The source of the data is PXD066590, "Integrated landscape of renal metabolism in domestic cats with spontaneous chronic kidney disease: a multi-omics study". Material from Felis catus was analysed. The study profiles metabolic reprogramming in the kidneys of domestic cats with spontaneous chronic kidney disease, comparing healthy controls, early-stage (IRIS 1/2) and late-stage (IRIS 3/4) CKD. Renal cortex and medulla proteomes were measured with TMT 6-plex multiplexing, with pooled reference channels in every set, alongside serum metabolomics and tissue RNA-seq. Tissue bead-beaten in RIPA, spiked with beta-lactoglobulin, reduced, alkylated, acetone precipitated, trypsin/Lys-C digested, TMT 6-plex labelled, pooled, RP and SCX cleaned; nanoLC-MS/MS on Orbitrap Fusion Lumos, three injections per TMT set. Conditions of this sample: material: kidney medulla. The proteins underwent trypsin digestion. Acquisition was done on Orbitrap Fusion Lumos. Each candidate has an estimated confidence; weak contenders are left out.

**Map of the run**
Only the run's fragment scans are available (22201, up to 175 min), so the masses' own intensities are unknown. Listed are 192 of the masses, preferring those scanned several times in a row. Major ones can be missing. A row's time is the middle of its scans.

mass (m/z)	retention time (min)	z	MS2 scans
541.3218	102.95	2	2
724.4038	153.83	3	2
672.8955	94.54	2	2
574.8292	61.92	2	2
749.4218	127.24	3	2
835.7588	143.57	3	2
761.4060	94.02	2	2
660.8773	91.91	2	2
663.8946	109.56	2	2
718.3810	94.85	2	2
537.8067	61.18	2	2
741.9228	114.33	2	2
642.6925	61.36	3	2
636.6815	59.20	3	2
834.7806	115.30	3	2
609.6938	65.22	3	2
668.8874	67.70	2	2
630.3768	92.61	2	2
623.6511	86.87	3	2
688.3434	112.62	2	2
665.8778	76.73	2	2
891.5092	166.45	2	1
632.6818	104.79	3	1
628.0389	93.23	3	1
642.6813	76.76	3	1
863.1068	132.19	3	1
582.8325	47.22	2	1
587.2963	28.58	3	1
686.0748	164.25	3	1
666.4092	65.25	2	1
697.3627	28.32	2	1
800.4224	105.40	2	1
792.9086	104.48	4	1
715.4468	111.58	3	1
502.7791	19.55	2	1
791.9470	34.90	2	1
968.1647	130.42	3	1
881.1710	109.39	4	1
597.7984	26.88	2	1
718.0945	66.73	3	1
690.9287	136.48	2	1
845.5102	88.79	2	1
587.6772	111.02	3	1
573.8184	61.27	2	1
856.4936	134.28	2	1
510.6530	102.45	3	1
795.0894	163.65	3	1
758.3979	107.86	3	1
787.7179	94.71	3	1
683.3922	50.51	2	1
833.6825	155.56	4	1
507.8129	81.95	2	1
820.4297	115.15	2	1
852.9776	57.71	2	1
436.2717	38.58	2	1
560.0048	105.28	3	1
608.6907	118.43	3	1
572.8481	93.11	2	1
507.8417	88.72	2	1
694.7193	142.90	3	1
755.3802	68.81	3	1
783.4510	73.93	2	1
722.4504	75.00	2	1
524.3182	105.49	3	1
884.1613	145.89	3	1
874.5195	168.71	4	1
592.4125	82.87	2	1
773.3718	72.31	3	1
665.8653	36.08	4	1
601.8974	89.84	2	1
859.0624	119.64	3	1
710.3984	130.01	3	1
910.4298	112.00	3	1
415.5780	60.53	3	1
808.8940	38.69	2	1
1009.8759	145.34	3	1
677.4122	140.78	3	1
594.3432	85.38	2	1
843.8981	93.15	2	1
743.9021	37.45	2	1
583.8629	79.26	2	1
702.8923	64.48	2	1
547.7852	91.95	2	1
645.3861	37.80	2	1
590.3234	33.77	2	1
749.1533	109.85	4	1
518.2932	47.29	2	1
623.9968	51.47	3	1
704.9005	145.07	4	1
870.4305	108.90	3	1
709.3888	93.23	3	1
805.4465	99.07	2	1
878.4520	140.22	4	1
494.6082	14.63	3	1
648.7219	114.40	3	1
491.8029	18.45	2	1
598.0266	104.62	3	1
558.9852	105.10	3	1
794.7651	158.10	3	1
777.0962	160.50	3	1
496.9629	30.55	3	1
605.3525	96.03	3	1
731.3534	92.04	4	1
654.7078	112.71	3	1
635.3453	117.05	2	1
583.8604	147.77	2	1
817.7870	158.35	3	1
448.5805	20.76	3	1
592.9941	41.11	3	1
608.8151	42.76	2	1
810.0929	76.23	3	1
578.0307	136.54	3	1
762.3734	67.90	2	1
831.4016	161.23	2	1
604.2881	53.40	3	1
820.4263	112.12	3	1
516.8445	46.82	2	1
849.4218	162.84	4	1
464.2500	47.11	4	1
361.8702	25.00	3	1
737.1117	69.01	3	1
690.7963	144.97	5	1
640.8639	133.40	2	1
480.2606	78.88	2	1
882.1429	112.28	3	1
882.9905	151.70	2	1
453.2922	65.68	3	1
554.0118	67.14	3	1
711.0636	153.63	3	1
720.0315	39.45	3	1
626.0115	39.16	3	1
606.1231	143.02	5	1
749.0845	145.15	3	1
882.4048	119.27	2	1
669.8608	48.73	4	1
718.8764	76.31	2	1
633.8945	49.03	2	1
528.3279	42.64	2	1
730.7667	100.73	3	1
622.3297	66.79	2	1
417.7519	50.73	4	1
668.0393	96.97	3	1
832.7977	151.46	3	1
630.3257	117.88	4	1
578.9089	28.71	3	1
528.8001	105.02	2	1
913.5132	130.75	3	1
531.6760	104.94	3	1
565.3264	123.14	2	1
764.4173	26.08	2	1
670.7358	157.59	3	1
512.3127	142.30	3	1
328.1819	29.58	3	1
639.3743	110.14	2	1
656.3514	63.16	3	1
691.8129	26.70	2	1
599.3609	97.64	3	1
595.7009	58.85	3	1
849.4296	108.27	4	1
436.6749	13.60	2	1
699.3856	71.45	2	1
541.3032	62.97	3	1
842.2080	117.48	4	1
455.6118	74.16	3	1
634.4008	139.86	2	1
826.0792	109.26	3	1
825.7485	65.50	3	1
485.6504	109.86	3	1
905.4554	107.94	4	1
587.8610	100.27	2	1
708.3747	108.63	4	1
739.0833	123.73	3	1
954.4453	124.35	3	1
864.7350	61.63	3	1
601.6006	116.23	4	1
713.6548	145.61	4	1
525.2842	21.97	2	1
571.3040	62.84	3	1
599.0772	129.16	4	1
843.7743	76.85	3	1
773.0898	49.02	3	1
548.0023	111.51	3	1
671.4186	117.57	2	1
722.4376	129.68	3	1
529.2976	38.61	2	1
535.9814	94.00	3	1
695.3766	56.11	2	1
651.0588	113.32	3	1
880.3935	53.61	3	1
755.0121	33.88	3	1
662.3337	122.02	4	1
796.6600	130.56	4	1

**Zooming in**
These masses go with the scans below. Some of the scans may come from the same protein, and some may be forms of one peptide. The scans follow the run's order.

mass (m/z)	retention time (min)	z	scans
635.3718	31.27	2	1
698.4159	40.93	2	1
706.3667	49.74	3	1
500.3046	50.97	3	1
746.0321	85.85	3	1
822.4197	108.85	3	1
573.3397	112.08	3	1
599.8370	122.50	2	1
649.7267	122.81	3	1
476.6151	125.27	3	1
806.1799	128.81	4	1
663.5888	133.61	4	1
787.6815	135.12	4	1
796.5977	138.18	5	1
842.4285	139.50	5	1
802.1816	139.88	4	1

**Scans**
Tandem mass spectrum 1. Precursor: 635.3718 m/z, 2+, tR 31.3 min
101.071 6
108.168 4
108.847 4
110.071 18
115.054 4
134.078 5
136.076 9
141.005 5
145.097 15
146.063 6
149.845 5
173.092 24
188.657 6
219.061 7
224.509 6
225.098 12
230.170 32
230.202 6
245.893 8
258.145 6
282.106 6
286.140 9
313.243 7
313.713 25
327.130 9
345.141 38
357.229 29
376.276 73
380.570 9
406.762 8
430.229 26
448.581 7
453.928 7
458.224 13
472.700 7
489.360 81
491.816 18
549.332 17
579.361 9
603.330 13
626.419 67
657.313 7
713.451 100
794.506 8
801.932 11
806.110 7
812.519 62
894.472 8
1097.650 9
First choice: TADGIVSHLK(+229.16) [firm]
Source protein: Protein disulfide-isomerase (PDIA3, A0ABI8ACP4)
Peak assignments:
y1 376.276
y2 489.360
y3 626.419
y4 713.451
y5 812.519
y5^2+ 406.762
y7^2+ 491.816
y8 1097.650
y8^2+ 549.332
b2 173.092
b4 345.141
b5 458.224
b9 894.472
y5-H2O 794.506
b4-H2O 327.130
a2 145.097
a5 430.229
int SH 225.098
int DGI 286.140
imm. H 110.071
cleaved tag 230.170

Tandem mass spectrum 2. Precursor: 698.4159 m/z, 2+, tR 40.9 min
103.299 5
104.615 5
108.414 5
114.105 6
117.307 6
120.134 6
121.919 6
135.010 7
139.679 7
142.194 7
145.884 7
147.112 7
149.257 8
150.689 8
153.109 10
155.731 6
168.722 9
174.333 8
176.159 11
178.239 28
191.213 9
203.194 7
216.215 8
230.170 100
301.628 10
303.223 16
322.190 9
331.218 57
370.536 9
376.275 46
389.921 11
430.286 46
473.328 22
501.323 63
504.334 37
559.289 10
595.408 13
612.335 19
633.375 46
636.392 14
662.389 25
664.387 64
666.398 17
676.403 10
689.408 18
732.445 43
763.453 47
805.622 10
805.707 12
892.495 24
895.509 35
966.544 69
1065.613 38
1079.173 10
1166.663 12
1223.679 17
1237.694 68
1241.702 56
First choice: (+229.16)-TVAYVEQK(+229.16) [firm]
Source protein: Protein disulfide-isomerase (PDIA3, A0ABI8ACP4)
Peak assignments:
y1 376.275
y2 504.334
y3 633.375
y4 732.445
y5 895.509
y6 966.544
y7 1065.613
b1 331.218
b2 430.286
b3 501.323
b4 664.387
b5 763.453
b6 892.495
a1 303.223
a3 473.328
a4 636.392
precursor-H2O^2+ 689.408
cleaved tag 230.170

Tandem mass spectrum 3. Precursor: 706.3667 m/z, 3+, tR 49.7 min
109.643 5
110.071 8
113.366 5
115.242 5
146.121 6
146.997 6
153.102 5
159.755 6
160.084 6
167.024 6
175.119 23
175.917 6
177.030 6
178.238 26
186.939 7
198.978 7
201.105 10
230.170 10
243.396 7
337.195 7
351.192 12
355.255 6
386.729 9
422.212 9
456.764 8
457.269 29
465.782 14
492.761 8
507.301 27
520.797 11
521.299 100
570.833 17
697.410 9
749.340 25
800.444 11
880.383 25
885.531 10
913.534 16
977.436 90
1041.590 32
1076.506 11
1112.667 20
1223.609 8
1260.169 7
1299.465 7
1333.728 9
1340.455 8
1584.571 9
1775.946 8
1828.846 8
First choice: (+229.16)-RGEEVLQVPMSSTSPDR [firm]
Source protein: Ig-like domain-containing protein (A1BG, A0ABI8APP3)
Peak assignments:
y1 175.119
y7 749.340
y8 880.383
y9 977.436
y10 1076.506
b4^2+ 351.192
b5 800.444
b6 913.534
b6^2+ 457.269
b7 1041.590
b7^2+ 521.299
b8^2+ 570.833
a6 885.531
cleaved tag 230.170

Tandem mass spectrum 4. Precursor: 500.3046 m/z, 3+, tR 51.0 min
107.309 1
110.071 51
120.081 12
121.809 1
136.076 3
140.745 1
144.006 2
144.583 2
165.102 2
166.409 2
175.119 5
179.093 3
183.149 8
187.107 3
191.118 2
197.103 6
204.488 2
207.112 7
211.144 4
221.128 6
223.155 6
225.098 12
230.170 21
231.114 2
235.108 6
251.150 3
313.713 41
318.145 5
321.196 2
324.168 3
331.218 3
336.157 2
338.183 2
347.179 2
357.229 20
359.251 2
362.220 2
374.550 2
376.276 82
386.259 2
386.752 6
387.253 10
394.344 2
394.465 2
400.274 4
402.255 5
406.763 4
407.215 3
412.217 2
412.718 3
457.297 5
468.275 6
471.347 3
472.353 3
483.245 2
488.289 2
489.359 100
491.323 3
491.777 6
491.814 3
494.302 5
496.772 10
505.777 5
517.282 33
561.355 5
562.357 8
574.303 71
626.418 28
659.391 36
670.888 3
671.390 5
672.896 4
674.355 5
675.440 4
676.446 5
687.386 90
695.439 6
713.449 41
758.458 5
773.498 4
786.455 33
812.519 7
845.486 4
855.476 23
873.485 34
Against scan 1, this peptide measures about 229.16 Da heavier. Recurring here: scan 1's y1, y2, y3, y4, y5, y5^2+ and y7^2+. Shifted by that mass: scan 1's b2 to 402.255, b4 to 574.303, b5 to 687.386.
First choice: (+229.16)-TADGIVSHLK(+229.16) [firm]
Source protein: Protein disulfide-isomerase (PDIA3, A0ABI8ACP4)
Peak assignments:
y1 376.276
y2 489.359
y3 626.418
y3^2+ 313.713
y4 713.449
y4^2+ 357.229
y5 812.519
y5^2+ 406.763
y7^2+ 491.814
b1 331.218
b2 402.255
b3 517.282
b4 574.303
b5 687.386
b6 786.455
b7 873.485
b8^2+ 505.777
y1-NH3 359.251
y2-H2O 471.347
y4-H2O 695.439
b7-H2O 855.476
b8-H2O^2+ 496.772
a5 659.391
a6 758.458
a7 845.486
precursor-H2O^3+ 494.302
int VS 187.107
int SH-CO 197.103
int HL-CO 223.155
int SH 225.098
int HL 251.150
int VSH 324.168
int SHL 338.183
imm. H 110.071
cleaved tag 230.170

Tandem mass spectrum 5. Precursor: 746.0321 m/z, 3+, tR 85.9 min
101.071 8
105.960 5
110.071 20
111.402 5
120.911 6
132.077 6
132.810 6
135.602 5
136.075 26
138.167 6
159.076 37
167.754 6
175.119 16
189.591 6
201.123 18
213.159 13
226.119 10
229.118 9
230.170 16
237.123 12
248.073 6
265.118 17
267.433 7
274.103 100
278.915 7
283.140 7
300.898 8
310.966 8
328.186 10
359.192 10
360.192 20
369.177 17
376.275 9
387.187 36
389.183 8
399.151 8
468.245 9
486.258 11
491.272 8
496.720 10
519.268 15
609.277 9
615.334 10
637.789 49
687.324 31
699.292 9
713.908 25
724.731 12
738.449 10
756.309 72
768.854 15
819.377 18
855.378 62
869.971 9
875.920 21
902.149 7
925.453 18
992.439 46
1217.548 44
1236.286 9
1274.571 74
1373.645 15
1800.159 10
First choice: SADLVLTYVGPQHVGNYSC(+57.02)R [firm]
Source protein: Ig-like domain-containing protein (A1BG, A0ABI8APP3)
Peak assignments:
y1 175.119
y5 699.292
y6 756.309
y7 855.378
y8 992.439
y8^2+ 496.720
y10 1217.548
y10^2+ 609.277
y11 1274.571
y11^2+ 637.789
y12 1373.645
y12^2+ 687.324
y13^2+ 768.854
y14^2+ 819.377
y15^2+ 875.920
y16^2+ 925.453
b2 159.076
b3 274.103
b4 387.187
b5 486.258
b4-H2O 369.177
b5-H2O 468.245
a4 359.192
int DL-CO 201.123
int LV 213.159
int PQ 226.119
int DL 229.118
int TY-CO 237.123
int TY 265.118
int GPQ 283.140
int DLV 328.186
int PQHVG 519.268
imm. Q 101.071
imm. H 110.071
imm. Y 136.075

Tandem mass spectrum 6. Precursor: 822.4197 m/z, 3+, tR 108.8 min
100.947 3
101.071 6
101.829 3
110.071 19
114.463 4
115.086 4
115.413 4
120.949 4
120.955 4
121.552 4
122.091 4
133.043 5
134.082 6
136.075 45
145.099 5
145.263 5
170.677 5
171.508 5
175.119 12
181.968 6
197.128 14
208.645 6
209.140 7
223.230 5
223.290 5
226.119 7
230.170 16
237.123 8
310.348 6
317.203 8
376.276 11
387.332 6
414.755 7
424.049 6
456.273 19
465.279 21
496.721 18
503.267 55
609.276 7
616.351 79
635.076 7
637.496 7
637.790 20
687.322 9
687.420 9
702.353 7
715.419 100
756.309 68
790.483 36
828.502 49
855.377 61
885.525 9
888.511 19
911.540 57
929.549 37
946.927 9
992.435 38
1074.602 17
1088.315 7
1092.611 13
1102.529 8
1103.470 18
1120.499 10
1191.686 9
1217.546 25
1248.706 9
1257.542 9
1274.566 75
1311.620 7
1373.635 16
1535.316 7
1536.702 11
Relative to scan 5, this peptide measures about 229.16 Da heavier. The peaks in common include scan 5's y8, y8^2+, y10, y10^2+, y11, y11^2+, y12 and y12^2+. Shifted by that mass: scan 5's b3 to 503.267, b4 to 616.351, b5 to 715.419.
First choice: (+229.16)-SADLVLTYVGPQHVGNYSC(+57.02)R [firm]
Source protein: Ig-like domain-containing protein (A1BG, A0ABI8APP3)
Peak assignments:
y1 175.119
y6 756.309
y7 855.377
y8 992.435
y8^2+ 496.721
y9 1120.499
y10 1217.546
y10^2+ 609.276
y11 1274.566
y11^2+ 637.790
y12 1373.635
y12^2+ 687.322
y13 1536.702
b1 317.203
b3 503.267
b4 616.351
b5 715.419
b6 828.502
b7 929.549
b8 1092.611
b9 1191.686
b10 1248.706
y9-NH3 1103.470
y11-NH3 1257.542
b7-H2O 911.540
b8-H2O 1074.602
a5 687.420
int PQ 226.119
imm. Q 101.071
imm. H 110.071
imm. C(cam) 133.043
imm. Y 136.075
cleaved tag 230.170

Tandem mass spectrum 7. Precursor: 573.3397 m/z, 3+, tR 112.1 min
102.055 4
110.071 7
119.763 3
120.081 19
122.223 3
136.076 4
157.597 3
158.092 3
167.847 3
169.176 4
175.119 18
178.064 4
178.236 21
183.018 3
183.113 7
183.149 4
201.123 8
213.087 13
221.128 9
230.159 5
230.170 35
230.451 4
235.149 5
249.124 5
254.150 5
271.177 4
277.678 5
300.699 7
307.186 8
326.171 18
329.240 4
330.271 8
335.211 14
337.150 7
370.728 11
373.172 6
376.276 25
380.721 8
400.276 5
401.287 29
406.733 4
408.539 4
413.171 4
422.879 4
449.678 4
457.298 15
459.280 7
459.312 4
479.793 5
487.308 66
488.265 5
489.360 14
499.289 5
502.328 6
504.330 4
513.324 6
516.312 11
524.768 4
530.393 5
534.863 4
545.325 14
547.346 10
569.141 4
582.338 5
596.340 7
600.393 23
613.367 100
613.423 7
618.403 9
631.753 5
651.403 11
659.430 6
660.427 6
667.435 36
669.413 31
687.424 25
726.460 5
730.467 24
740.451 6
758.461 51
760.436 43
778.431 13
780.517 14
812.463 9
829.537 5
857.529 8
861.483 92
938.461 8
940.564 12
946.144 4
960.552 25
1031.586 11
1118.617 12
First choice: K(+229.16)ELSAVTFPDIIR [firm]
Source protein: Signal transducer and activator of transcription (STAT1, A0ABI7ZKF4)
Peak assignments:
y1 175.119
y3 401.287
y4 516.312
y5 613.367
y5^2+ 307.186
y6 760.436
y6^2+ 380.721
y7 861.483
y8 960.552
y9 1031.586
y10 1118.617
b2 487.308
b3 600.393
b3^2+ 300.699
b4 687.424
b5 758.461
b6 857.529
b7^2+ 479.793
y1-NH3 158.092
y2-NH3 271.177
y4-NH3 499.289
y5-NH3 596.340
b4-H2O 669.413
b4-H2O^2+ 335.211
b5-H2O 740.451
b5-H2O^2+ 370.728
b7-H2O 940.564
a1 330.271
a2 459.312
a4 659.430
a5 730.467
a6 829.537
int LS-H2O 183.113
int LS 201.123
int PD 213.087
int TF-CO 221.128
int TF 249.124
int PDI 326.171
imm. E 102.055
imm. F 120.081
cleaved tag 230.170

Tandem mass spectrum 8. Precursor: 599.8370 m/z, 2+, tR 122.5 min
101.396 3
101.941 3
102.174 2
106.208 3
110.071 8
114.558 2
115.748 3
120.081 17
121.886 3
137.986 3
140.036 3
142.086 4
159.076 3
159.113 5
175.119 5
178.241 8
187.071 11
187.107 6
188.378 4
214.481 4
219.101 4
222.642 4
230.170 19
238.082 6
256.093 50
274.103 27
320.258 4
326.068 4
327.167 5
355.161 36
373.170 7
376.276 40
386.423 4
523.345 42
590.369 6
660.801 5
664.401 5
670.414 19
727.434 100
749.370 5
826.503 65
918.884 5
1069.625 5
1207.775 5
First choice: DASVVGFFK(+229.16) [firm]
Source protein: Protein disulfide-isomerase (PDIA3, A0ABI8ACP4)
Peak assignments:
y1 376.276
y2 523.345
y3 670.414
y4 727.434
y5 826.503
b2 187.071
b3 274.103
b4 373.170
b3-H2O 256.093
b4-H2O 355.161
a2 159.076
int SV-CO 159.113
int SV 187.107
imm. F 120.081
cleaved tag 230.170

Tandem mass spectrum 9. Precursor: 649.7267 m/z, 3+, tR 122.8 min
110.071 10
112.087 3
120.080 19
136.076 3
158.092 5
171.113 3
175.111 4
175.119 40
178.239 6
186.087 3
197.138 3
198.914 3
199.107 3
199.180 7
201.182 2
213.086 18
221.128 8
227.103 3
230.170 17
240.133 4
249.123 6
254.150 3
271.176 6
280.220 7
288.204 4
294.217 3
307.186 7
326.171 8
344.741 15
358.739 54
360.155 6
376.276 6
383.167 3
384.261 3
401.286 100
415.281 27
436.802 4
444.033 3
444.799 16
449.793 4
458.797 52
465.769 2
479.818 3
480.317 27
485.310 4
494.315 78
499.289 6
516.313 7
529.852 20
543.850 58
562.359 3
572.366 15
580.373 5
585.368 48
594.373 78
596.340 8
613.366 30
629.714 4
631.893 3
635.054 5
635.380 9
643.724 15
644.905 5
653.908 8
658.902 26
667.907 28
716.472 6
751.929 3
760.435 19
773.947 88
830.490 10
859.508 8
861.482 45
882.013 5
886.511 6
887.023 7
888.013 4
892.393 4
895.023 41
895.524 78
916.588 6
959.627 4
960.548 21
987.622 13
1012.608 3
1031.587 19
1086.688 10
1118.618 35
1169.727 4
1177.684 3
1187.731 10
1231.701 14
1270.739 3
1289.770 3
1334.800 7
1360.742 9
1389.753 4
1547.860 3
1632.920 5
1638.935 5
Compared with scan 7, this peptide measures about 229.16 Da heavier. Shared peaks include that scan's y4, y5, y5^2+, y6, y7, y8, y9 and y10. Shifted by that mass, divided by the ion's charge: scan 7's b2 to 716.472, b3^2+ to 415.281, b4 to 916.588, b5 to 987.622, b6 to 1086.688.
First choice: (+229.16)-K(+229.16)ELSAVTFPDIIR [firm]
Source protein: Signal transducer and activator of transcription (STAT1, A0ABI7ZKF4)
Peak assignments:
y1 175.119
y2 288.204
y3 401.286
y4 516.313
y5 613.366
y5^2+ 307.186
y6 760.435
y7 861.482
y8 960.548
y9 1031.587
y10 1118.618
y11 1231.701
y12 1360.742
b1^2+ 294.217
b2 716.472
b2^2+ 358.739
b3^2+ 415.281
b4 916.588
b4^2+ 458.797
b5 987.622
b5^2+ 494.315
b6 1086.688
b6^2+ 543.850
b7 1187.731
b7^2+ 594.373
b8 1334.800
b8^2+ 667.907
b10^2+ 773.947
b11^2+ 830.490
b12^2+ 887.023
y1-NH3 158.092
y2-NH3 271.176
y3-NH3 384.261
y4-NH3 499.289
y5-NH3 596.340
b4-H2O^2+ 449.793
b5-H2O^2+ 485.310
b7-H2O 1169.727
b7-H2O^2+ 585.368
b8-H2O^2+ 658.902
a5 959.627
precursor-H2O^3+ 643.724
int AV 171.113
int PD 213.086
int TF-CO 221.128
int TF 249.123
int PDI 326.171
int FPD 360.155
imm. R-NH3 112.087
imm. F 120.080
cleaved tag 230.170

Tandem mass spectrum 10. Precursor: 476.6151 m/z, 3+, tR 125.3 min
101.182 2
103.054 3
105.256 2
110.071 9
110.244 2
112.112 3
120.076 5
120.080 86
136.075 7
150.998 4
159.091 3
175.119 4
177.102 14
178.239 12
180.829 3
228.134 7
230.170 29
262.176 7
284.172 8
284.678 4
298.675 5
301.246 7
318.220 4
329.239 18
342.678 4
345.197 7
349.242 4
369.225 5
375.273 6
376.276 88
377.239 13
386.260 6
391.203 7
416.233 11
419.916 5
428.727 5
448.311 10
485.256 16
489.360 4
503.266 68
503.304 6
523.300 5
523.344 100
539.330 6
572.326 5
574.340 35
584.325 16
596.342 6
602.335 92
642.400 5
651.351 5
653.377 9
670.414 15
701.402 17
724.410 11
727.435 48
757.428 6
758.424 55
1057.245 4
Relative to scan 8, this peptide measures about 229.16 Da heavier. The peaks in common include scan 8's y1, y2, y3 and y4. Shifted by that mass: that scan's b2 to 416.233, b3 to 503.266, b4 to 602.335.
First choice: (+229.16)-DASVVGFFK(+229.16) [firm]
Source protein: Protein disulfide-isomerase (PDIA3, A0ABI8ACP4)
Peak assignments:
y1 376.276
y2 523.344
y2^2+ 262.176
y3 670.414
y4 727.435
b1 345.197
b2 416.233
b3 503.266
b4 602.335
b5 701.402
b6 758.424
b3-H2O 485.256
b4-H2O 584.325
a4 574.340
imm. F 120.080
cleaved tag 230.170

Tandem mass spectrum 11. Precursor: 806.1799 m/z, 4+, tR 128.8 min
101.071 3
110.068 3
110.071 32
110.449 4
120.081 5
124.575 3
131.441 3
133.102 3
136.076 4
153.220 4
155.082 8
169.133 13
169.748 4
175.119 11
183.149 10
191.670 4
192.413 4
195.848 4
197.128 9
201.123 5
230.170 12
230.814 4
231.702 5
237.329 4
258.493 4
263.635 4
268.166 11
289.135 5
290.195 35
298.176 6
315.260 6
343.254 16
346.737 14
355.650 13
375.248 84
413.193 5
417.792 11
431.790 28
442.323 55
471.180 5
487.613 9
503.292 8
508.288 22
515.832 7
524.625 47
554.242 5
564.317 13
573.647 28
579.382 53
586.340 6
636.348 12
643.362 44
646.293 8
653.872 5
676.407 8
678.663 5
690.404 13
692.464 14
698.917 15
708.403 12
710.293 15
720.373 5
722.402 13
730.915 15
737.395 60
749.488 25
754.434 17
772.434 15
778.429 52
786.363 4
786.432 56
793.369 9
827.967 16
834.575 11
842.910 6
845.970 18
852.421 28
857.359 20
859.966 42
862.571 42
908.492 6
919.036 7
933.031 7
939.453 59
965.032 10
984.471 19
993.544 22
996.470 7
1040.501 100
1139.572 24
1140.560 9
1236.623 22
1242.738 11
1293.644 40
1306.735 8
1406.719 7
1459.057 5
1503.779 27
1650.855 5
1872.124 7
First choice: (+229.16)-LVHLGLPAM(+15.99)EHQFPLGPVTSDTQGLYR [firm]
Source protein: Ig-like domain-containing protein (A1BG, A0ABI8APP3)
Peak assignments:
y1 175.119
y4 508.288
y5 636.348
y6 737.395
y7 852.421
y8 939.453
y9 1040.501
y10 1139.572
y11 1236.623
y12 1293.644
y13 1406.719
y14 1503.779
y15 1650.855
b1 343.254
b2 442.323
b3 579.382
b3^2+ 290.195
b4 692.464
b4^2+ 346.737
b5 749.488
b5^2+ 375.248
b6 862.571
b6^2+ 431.790
b8^2+ 515.832
b10 1306.735
b10^2+ 653.872
b11^2+ 722.402
b12^2+ 786.432
b12^3+ 524.625
b13^2+ 859.966
b13^3+ 573.647
b14^2+ 908.492
b15^2+ 965.032
b16^2+ 993.544
y6-NH3 720.373
b10-CH4SO 1242.738
a1 315.260
a6 834.575
int GP 155.082
int PV-CO 169.133
int PV 197.128
int VT 201.123
int GLP 268.166
int PVT 298.176
int HQF 413.193
int PAM(+15.99)EHQ 710.293
imm. Q 101.071
imm. H 110.071
imm. F 120.081
imm. Y 136.076
cleaved tag 230.170

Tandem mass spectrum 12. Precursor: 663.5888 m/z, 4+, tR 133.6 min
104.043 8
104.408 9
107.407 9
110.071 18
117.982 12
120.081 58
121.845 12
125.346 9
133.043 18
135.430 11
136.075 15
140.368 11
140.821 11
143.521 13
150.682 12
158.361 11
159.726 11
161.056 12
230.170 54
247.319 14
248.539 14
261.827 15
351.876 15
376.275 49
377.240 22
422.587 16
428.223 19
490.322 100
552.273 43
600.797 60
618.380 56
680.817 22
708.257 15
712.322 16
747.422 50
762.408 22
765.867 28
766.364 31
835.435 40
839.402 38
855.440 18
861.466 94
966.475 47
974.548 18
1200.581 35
First choice: (+229.16)-FIQENIFGIC(+57.02)PHMTEDNK(+229.16) [firm]
Source protein: Protein disulfide-isomerase (PDIA3, A0ABI8ACP4)
Peak assignments:
y1 376.275
y5 835.435
y6 966.475
y7^2+ 552.273
y8 1200.581
y8^2+ 600.797
y9^2+ 680.817
y11^2+ 765.867
y12^2+ 839.402
b1 377.240
b2 490.322
b3 618.380
b4 747.422
b5 861.466
b6 974.548
imm. H 110.071
imm. F 120.081
imm. C(cam) 133.043
cleaved tag 230.170
y11^2+ isotope 766.364

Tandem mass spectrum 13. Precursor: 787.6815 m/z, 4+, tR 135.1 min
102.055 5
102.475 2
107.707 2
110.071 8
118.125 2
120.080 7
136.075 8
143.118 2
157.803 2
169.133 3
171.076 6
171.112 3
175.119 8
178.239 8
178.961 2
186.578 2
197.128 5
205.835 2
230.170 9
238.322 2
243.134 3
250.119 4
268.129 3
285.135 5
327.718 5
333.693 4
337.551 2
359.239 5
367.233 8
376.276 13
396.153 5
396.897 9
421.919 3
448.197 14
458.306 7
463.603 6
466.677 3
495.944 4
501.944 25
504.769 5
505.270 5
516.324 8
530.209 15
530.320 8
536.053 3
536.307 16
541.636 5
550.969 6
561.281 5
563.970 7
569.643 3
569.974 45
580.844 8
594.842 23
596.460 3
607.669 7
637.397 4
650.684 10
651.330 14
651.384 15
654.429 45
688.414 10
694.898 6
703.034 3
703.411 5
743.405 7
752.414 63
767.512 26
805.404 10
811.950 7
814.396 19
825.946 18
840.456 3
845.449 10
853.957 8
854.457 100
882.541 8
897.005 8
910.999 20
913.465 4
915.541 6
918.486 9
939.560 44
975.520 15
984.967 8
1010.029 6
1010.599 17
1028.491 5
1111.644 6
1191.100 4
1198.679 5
First choice: (+229.16)-K(+229.16)TFSHELSDFGLESTAGDIPVVAIR [firm]
Source protein: Protein disulfide-isomerase (PDIA3, A0ABI8ACP4)
Peak assignments:
y1 175.119
y3 359.239
y4 458.306
y6 654.429
y6^2+ 327.718
y7 767.512
y8 882.541
y9 939.560
y10 1010.599
y11 1111.644
y12 1198.679
b5^2+ 530.320
b6^2+ 594.842
b6^3+ 396.897
b7^2+ 651.384
b8^2+ 694.898
b8^3+ 463.603
b9^2+ 752.414
b9^3+ 501.944
b10^2+ 825.946
b10^3+ 550.969
b11^2+ 854.457
b11^3+ 569.974
b12^2+ 910.999
b12^3+ 607.669
b13^2+ 975.520
b13^3+ 650.684
b18^2+ 1191.100
y6-NH3 637.397
b9-H2O^2+ 743.405
b11-H2O^2+ 845.449
b14-H2O^2+ 1010.029
int GL-CO 143.118
int PV-CO 169.133
int GL 171.112
int PV 197.128
int EL 243.134
int PVVA 367.233
imm. E 102.055
imm. H 110.071
imm. F 120.080
cleaved tag 230.170

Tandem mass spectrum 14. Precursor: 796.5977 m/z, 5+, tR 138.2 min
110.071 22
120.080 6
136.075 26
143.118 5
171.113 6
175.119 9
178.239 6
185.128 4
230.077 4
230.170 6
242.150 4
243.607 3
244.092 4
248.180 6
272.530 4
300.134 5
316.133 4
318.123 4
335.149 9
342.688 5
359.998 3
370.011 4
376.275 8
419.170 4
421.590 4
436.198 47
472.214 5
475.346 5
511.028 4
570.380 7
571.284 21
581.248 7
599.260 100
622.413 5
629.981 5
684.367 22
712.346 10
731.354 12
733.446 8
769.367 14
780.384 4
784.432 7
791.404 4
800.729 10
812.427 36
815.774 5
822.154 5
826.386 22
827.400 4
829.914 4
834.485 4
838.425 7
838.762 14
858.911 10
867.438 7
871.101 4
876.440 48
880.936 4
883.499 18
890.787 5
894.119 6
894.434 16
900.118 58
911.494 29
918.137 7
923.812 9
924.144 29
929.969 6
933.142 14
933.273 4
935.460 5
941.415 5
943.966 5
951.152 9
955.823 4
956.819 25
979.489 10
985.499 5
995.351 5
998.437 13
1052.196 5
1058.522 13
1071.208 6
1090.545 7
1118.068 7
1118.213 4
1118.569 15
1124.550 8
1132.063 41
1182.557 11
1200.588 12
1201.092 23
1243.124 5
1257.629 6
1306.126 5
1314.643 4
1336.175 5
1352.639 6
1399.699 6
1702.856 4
First choice: RGEEVLQVPMSSTSPDRVFFHLNAVALGDGGLYTC(+57.02)R [firm]
Source protein: Ig-like domain-containing protein (A1BG, A0ABI8APP3)
Peak assignments:
y1 175.119
y2 335.149
y3 436.198
y4 599.260
y4^2+ 300.134
y5 712.346
y6 769.367
y7 826.386
y8 941.415
y9 998.437
y11 1182.557
b4 472.214
b5 571.284
b6 684.367
b6^2+ 342.688
b7 812.427
b8 911.494
b17^2+ 935.460
b19^2+ 1058.522
b20^2+ 1132.063
b21^2+ 1200.588
b21^3+ 800.729
b22^3+ 838.425
b23^3+ 876.440
b24^3+ 900.118
b25^3+ 933.142
b26^3+ 956.819
y2-NH3 318.123
y3-NH3 419.170
y4-H2O 581.248
a7 784.432
a8 883.499
int AV-CO 143.118
int AV 171.113
int AL 185.128
int GDG 230.077
int LQ 242.150
int PMS 316.133
imm. H 110.071
imm. F 120.080
imm. Y 136.075
b22^3+ isotope 838.762
b21^2+ isotope 1201.092

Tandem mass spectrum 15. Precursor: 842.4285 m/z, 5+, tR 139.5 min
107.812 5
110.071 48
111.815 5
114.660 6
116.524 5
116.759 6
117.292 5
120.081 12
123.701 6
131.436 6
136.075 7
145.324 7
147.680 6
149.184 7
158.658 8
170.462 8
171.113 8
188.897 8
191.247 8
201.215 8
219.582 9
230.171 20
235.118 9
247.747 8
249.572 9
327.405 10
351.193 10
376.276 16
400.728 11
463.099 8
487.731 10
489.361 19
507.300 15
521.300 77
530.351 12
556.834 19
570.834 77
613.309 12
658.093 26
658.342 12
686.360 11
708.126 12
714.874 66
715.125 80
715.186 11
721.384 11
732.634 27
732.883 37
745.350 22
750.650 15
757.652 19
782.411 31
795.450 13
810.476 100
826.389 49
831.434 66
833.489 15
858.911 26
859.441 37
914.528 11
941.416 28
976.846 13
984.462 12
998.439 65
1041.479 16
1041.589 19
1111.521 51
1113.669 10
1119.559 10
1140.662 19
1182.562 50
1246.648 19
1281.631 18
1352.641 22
Compared with scan 14, the neutral mass is about 229.15 Da heavier. Recurring here: that scan's y7, y8, y9 and y11. Moved by the same mass, divided by the ion's charge: that scan's b7 to 1041.589, b8 to 1140.662, b20^2+ to 1246.648.
First choice: (+229.16)-RGEEVLQVPMSSTSPDRVFFHLNAVALGDGGLYTC(+57.02)R [good]
Source protein: Ig-like domain-containing protein (A1BG, A0ABI8APP3)
Peak assignments:
y7 826.389
y8 941.416
y9 998.439
y10 1111.521
y11 1182.562
y12 1281.631
b4^2+ 351.193
b5^2+ 400.728
b7 1041.589
b7^2+ 521.300
b8 1140.662
b8^2+ 570.834
b19^3+ 782.411
b20^2+ 1246.648
b20^3+ 831.434
int AV 171.113
imm. H 110.071
imm. F 120.081
imm. Y 136.075
cleaved tag 230.171

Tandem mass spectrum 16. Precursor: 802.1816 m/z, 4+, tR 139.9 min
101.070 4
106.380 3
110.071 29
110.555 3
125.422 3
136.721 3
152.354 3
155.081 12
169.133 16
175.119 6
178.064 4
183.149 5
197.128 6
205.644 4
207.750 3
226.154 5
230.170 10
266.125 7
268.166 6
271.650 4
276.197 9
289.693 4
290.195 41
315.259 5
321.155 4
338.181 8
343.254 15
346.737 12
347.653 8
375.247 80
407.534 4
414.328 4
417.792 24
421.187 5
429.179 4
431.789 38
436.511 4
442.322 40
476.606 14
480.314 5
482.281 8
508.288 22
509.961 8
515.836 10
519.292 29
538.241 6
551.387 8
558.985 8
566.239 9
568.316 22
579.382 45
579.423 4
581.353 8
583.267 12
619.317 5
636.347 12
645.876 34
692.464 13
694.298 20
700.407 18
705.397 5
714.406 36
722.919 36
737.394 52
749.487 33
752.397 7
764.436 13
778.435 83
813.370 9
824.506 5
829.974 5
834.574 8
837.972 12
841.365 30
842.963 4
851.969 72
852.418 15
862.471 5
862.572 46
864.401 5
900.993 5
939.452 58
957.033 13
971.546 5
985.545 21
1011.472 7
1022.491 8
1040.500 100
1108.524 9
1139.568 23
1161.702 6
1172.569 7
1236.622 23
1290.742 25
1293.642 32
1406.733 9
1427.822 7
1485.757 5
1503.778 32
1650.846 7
Relative to scan 11, the neutral mass is about 15.99 Da lighter. Shared peaks include that scan's y8, y9, y10, y11, y12, y13, y14 and y15. Moved by the same mass, divided by the ion's charge: scan 11's b10 to 1290.742, b10^2+ to 645.876, b11^2+ to 714.406, b12^2+ to 778.435, b12^3+ to 519.292.
First choice: (+229.16)-LVHLGLPAMEHQFPLGPVTSDTQGLYR [firm]
Source protein: Ig-like domain-containing protein (A1BG, A0ABI8APP3)
Peak assignments:
y1 175.119
y2 338.181
y4 508.288
y5 636.347
y6 737.394
y7 852.418
y8 939.452
y9 1040.500
y10 1139.568
y11 1236.622
y12 1293.642
y13 1406.733
y14 1503.778
y14^2+ 752.397
y15 1650.846
y21^2+ 1172.569
b1 343.254
b2 442.322
b3 579.382
b3^2+ 290.195
b4 692.464
b4^2+ 346.737
b5 749.487
b5^2+ 375.247
b6 862.572
b6^2+ 431.789
b7^2+ 480.314
b8^2+ 515.836
b9 1161.702
b9^2+ 581.353
b10 1290.742
b10^2+ 645.876
b11^2+ 714.406
b11^3+ 476.606
b12^2+ 778.435
b12^3+ 519.292
b13^2+ 851.969
b13^3+ 568.316
b15^2+ 957.033
b16^2+ 985.545
y2-NH3 321.155
y5-NH3 619.317
y9-H2O 1022.491
y14-H2O 1485.757
b11-H2O^2+ 705.397
b13-H2O^2+ 842.963
a1 315.259
a2 414.328
a3 551.387
a6 834.574
int GP 155.081
int PV-CO 169.133
int PV 197.128
int HQ 266.125
int GLP 268.166
int PAME 429.179
int PAMEH 566.239
int PAMEHQ 694.298
imm. Q 101.070
imm. H 110.071
cleaved tag 230.170

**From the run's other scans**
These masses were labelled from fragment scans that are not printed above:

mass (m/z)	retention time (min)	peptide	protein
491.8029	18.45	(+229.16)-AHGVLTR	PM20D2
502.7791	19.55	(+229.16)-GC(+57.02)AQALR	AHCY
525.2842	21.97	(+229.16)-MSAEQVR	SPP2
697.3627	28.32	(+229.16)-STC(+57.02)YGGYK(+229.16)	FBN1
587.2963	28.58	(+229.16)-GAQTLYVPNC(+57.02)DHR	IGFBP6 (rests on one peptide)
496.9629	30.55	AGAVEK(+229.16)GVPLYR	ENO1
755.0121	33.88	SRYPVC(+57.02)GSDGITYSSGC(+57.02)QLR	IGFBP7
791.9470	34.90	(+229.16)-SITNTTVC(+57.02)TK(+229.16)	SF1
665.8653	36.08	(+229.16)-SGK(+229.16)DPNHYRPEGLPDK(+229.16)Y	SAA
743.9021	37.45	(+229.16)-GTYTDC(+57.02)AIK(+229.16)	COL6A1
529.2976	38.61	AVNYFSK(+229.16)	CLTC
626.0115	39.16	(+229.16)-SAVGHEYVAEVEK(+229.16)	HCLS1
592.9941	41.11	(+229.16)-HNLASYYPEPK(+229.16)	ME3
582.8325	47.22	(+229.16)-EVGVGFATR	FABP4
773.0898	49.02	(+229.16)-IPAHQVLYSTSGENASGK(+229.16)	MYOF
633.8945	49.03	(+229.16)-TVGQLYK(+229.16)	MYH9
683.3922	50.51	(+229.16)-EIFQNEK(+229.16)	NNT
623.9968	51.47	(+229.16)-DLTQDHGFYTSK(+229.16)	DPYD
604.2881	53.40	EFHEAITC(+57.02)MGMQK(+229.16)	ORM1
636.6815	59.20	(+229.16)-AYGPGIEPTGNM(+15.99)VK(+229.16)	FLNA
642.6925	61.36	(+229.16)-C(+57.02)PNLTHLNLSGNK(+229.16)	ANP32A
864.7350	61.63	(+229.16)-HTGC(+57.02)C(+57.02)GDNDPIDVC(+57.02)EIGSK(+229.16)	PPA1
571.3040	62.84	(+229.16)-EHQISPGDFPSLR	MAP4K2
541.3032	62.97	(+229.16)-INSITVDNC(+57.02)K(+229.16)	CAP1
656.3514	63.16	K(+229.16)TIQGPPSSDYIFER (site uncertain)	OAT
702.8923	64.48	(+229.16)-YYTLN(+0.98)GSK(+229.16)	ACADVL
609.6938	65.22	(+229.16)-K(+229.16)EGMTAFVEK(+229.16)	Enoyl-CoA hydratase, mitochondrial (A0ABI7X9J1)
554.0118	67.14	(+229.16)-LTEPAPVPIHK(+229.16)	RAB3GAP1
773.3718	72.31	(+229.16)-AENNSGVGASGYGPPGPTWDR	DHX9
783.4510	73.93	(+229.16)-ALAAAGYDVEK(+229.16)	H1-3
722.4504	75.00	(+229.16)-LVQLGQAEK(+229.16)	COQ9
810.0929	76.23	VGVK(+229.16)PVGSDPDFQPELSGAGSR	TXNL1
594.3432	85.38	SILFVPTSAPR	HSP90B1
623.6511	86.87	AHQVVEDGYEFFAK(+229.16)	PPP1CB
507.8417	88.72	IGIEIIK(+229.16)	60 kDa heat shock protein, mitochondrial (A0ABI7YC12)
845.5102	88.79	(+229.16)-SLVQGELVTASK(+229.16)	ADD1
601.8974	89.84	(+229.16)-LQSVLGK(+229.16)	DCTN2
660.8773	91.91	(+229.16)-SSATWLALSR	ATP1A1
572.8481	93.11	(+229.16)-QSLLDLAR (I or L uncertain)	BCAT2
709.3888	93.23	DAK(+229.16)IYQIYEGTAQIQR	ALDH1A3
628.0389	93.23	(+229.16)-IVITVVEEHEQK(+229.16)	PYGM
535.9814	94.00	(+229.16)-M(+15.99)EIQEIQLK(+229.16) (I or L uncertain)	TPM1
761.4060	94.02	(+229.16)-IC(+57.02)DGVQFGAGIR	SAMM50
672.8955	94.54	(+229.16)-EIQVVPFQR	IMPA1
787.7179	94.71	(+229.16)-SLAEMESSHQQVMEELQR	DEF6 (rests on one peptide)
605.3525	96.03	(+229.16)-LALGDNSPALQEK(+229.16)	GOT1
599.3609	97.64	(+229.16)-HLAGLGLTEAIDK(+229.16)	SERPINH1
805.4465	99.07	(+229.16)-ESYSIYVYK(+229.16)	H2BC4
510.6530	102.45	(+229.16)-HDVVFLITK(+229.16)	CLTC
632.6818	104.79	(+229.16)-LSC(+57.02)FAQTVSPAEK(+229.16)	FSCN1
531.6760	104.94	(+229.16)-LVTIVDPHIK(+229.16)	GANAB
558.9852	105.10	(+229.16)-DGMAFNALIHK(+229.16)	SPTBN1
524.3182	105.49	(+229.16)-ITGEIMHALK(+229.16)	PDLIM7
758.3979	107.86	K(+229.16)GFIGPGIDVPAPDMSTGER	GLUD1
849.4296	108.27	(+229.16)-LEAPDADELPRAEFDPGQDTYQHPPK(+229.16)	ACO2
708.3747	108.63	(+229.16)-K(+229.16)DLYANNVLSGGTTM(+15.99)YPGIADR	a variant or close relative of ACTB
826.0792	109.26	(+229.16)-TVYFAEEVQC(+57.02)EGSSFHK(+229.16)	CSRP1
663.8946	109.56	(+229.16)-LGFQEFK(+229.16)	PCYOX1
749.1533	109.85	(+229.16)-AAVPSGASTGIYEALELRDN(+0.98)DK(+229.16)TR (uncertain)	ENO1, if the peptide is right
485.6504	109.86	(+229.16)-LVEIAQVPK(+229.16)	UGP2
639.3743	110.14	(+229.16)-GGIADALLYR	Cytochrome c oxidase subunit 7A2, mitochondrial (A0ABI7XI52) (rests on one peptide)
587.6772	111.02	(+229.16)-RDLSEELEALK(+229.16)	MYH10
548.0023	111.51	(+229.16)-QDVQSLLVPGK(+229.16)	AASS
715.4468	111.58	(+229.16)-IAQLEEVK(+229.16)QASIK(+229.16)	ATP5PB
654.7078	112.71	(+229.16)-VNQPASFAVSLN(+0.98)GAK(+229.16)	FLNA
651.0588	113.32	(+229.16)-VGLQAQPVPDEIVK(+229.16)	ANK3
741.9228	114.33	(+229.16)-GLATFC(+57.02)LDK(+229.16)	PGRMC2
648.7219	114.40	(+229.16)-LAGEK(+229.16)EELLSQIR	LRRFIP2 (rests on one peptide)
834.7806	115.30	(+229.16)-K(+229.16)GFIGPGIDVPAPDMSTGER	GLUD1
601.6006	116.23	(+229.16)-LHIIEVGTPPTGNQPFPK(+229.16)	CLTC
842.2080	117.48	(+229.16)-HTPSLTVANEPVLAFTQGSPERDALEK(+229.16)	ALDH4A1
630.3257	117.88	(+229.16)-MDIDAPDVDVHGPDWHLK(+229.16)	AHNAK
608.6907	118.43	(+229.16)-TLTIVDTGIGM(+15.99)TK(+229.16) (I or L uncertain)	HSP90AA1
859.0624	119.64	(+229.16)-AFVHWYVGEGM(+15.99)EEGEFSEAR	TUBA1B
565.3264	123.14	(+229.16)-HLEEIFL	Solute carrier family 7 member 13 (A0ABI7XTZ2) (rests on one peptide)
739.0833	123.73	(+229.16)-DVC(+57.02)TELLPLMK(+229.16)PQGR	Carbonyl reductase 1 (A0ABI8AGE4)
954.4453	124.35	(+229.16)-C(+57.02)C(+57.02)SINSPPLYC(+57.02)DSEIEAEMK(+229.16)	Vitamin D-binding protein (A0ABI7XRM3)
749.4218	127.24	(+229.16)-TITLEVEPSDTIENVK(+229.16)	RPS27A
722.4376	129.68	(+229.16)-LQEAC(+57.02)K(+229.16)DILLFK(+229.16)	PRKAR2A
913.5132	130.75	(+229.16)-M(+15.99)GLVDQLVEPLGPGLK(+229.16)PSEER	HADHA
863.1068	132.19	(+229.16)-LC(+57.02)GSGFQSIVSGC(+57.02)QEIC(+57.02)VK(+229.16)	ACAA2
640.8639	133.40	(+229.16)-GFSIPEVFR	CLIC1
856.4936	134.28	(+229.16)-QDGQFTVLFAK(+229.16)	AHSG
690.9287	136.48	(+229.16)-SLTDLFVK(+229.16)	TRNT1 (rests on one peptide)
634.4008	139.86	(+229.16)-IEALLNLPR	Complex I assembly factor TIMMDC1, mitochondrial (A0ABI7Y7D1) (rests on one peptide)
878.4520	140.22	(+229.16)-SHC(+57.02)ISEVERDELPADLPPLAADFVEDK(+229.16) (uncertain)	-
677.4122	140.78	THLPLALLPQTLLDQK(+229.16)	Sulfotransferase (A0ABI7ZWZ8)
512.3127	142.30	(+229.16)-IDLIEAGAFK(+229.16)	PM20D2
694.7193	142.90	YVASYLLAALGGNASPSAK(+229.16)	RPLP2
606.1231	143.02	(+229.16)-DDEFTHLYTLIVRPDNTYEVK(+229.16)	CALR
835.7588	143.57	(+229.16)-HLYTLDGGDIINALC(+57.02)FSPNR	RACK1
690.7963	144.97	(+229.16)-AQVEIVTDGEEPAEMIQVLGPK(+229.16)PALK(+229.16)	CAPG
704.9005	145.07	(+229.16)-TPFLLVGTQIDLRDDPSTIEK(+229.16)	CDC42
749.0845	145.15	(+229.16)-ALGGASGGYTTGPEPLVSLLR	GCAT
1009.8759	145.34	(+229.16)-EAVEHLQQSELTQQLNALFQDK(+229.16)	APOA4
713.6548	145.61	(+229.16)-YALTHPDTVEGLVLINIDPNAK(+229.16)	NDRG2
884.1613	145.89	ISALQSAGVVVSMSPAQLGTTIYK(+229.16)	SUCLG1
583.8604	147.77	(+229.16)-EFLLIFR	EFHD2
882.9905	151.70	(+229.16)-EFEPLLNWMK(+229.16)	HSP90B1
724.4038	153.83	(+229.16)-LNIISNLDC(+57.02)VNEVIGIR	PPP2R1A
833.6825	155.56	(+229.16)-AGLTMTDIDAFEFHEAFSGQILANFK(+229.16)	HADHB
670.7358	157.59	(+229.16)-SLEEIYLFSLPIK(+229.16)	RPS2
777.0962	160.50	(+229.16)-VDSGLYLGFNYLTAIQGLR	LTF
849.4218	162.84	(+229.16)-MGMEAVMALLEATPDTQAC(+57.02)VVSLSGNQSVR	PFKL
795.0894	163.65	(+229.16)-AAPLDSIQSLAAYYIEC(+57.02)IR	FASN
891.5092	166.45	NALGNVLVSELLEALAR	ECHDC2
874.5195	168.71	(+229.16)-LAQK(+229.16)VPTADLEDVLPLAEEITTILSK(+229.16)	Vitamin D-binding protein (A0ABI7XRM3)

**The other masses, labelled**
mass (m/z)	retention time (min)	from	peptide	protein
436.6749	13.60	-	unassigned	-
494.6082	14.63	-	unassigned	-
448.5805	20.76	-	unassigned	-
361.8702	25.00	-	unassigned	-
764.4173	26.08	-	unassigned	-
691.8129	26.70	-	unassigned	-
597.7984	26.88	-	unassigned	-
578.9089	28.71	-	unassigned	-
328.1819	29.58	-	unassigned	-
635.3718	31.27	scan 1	TADGIVSHLK(+229.16)	PDIA3
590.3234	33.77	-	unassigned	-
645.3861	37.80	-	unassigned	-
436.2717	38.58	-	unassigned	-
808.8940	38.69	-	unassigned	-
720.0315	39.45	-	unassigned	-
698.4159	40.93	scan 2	(+229.16)-TVAYVEQK(+229.16)	PDIA3
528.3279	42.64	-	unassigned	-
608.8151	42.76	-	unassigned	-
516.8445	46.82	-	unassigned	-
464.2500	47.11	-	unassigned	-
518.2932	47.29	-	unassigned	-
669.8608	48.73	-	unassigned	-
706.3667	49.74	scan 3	(+229.16)-RGEEVLQVPMSSTSPDR	A1BG
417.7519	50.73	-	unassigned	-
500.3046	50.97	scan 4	(+229.16)-TADGIVSHLK(+229.16)	PDIA3
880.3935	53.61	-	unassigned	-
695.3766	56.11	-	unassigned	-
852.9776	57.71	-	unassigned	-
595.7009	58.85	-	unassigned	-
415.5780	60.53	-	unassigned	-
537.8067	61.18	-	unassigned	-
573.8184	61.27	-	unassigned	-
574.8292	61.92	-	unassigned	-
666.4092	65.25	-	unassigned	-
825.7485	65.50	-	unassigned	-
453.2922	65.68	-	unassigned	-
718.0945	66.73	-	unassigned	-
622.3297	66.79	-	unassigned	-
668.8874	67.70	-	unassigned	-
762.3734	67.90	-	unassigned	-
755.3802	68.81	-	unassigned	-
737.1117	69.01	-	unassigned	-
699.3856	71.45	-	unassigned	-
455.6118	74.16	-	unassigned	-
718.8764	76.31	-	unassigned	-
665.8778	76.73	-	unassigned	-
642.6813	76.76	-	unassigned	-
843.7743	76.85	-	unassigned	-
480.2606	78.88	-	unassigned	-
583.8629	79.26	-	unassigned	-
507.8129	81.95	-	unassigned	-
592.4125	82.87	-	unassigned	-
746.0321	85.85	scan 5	SADLVLTYVGPQHVGNYSC(+57.02)R	A1BG
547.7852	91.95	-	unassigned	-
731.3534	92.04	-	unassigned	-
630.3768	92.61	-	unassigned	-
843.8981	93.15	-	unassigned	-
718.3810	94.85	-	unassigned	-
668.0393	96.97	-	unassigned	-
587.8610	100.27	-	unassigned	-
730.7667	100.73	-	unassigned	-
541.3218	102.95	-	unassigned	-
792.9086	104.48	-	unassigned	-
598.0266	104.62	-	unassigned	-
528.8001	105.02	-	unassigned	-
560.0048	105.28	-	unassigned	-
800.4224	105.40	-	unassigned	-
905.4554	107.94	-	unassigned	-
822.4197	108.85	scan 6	(+229.16)-SADLVLTYVGPQHVGNYSC(+57.02)R	A1BG
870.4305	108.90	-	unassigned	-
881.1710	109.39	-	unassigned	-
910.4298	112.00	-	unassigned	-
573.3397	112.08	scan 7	K(+229.16)ELSAVTFPDIIR	STAT1
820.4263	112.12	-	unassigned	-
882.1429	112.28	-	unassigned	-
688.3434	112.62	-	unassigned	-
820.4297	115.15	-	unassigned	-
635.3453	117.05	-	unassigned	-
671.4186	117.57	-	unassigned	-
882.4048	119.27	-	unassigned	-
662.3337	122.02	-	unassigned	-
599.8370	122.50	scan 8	DASVVGFFK(+229.16)	PDIA3
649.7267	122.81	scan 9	(+229.16)-K(+229.16)ELSAVTFPDIIR	STAT1
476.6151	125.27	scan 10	(+229.16)-DASVVGFFK(+229.16)	PDIA3
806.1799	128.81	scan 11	(+229.16)-LVHLGLPAM(+15.99)EHQFPLGPVTSDTQGLYR	A1BG
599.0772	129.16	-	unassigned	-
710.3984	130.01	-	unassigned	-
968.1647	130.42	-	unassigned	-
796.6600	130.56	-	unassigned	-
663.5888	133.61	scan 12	(+229.16)-FIQENIFGIC(+57.02)PHMTEDNK(+229.16)	PDIA3
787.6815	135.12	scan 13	(+229.16)-K(+229.16)TFSHELSDFGLESTAGDIPVVAIR	PDIA3
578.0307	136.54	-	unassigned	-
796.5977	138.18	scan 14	RGEEVLQVPMSSTSPDRVFFHLNAVALGDGGLYTC(+57.02)R	A1BG
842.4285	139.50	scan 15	(+229.16)-RGEEVLQVPMSSTSPDRVFFHLNAVALGDGGLYTC(+57.02)R	A1BG
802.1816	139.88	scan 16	(+229.16)-LVHLGLPAMEHQFPLGPVTSDTQGLYR	A1BG
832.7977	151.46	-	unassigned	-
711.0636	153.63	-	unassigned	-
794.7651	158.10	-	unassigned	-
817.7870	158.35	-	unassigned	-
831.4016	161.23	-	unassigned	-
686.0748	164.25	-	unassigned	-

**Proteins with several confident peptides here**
- Scans 1, 2, 4, 8, 10, 12 and 13: 5 peptides of Protein disulfide-isomerase (PDIA3, A0ABI8ACP4). These scans cover residues 120-129, 153-161, 219-226, 235-252 and 305-329 of its 505 residues.
- Scans 3, 5, 6, 11, 14, 15 and 16: 4 peptides of Ig-like domain-containing protein (A1BG, A0ABI8APP3). These scans cover residues 69-95, 249-284 and 460-479 of its 503 residues.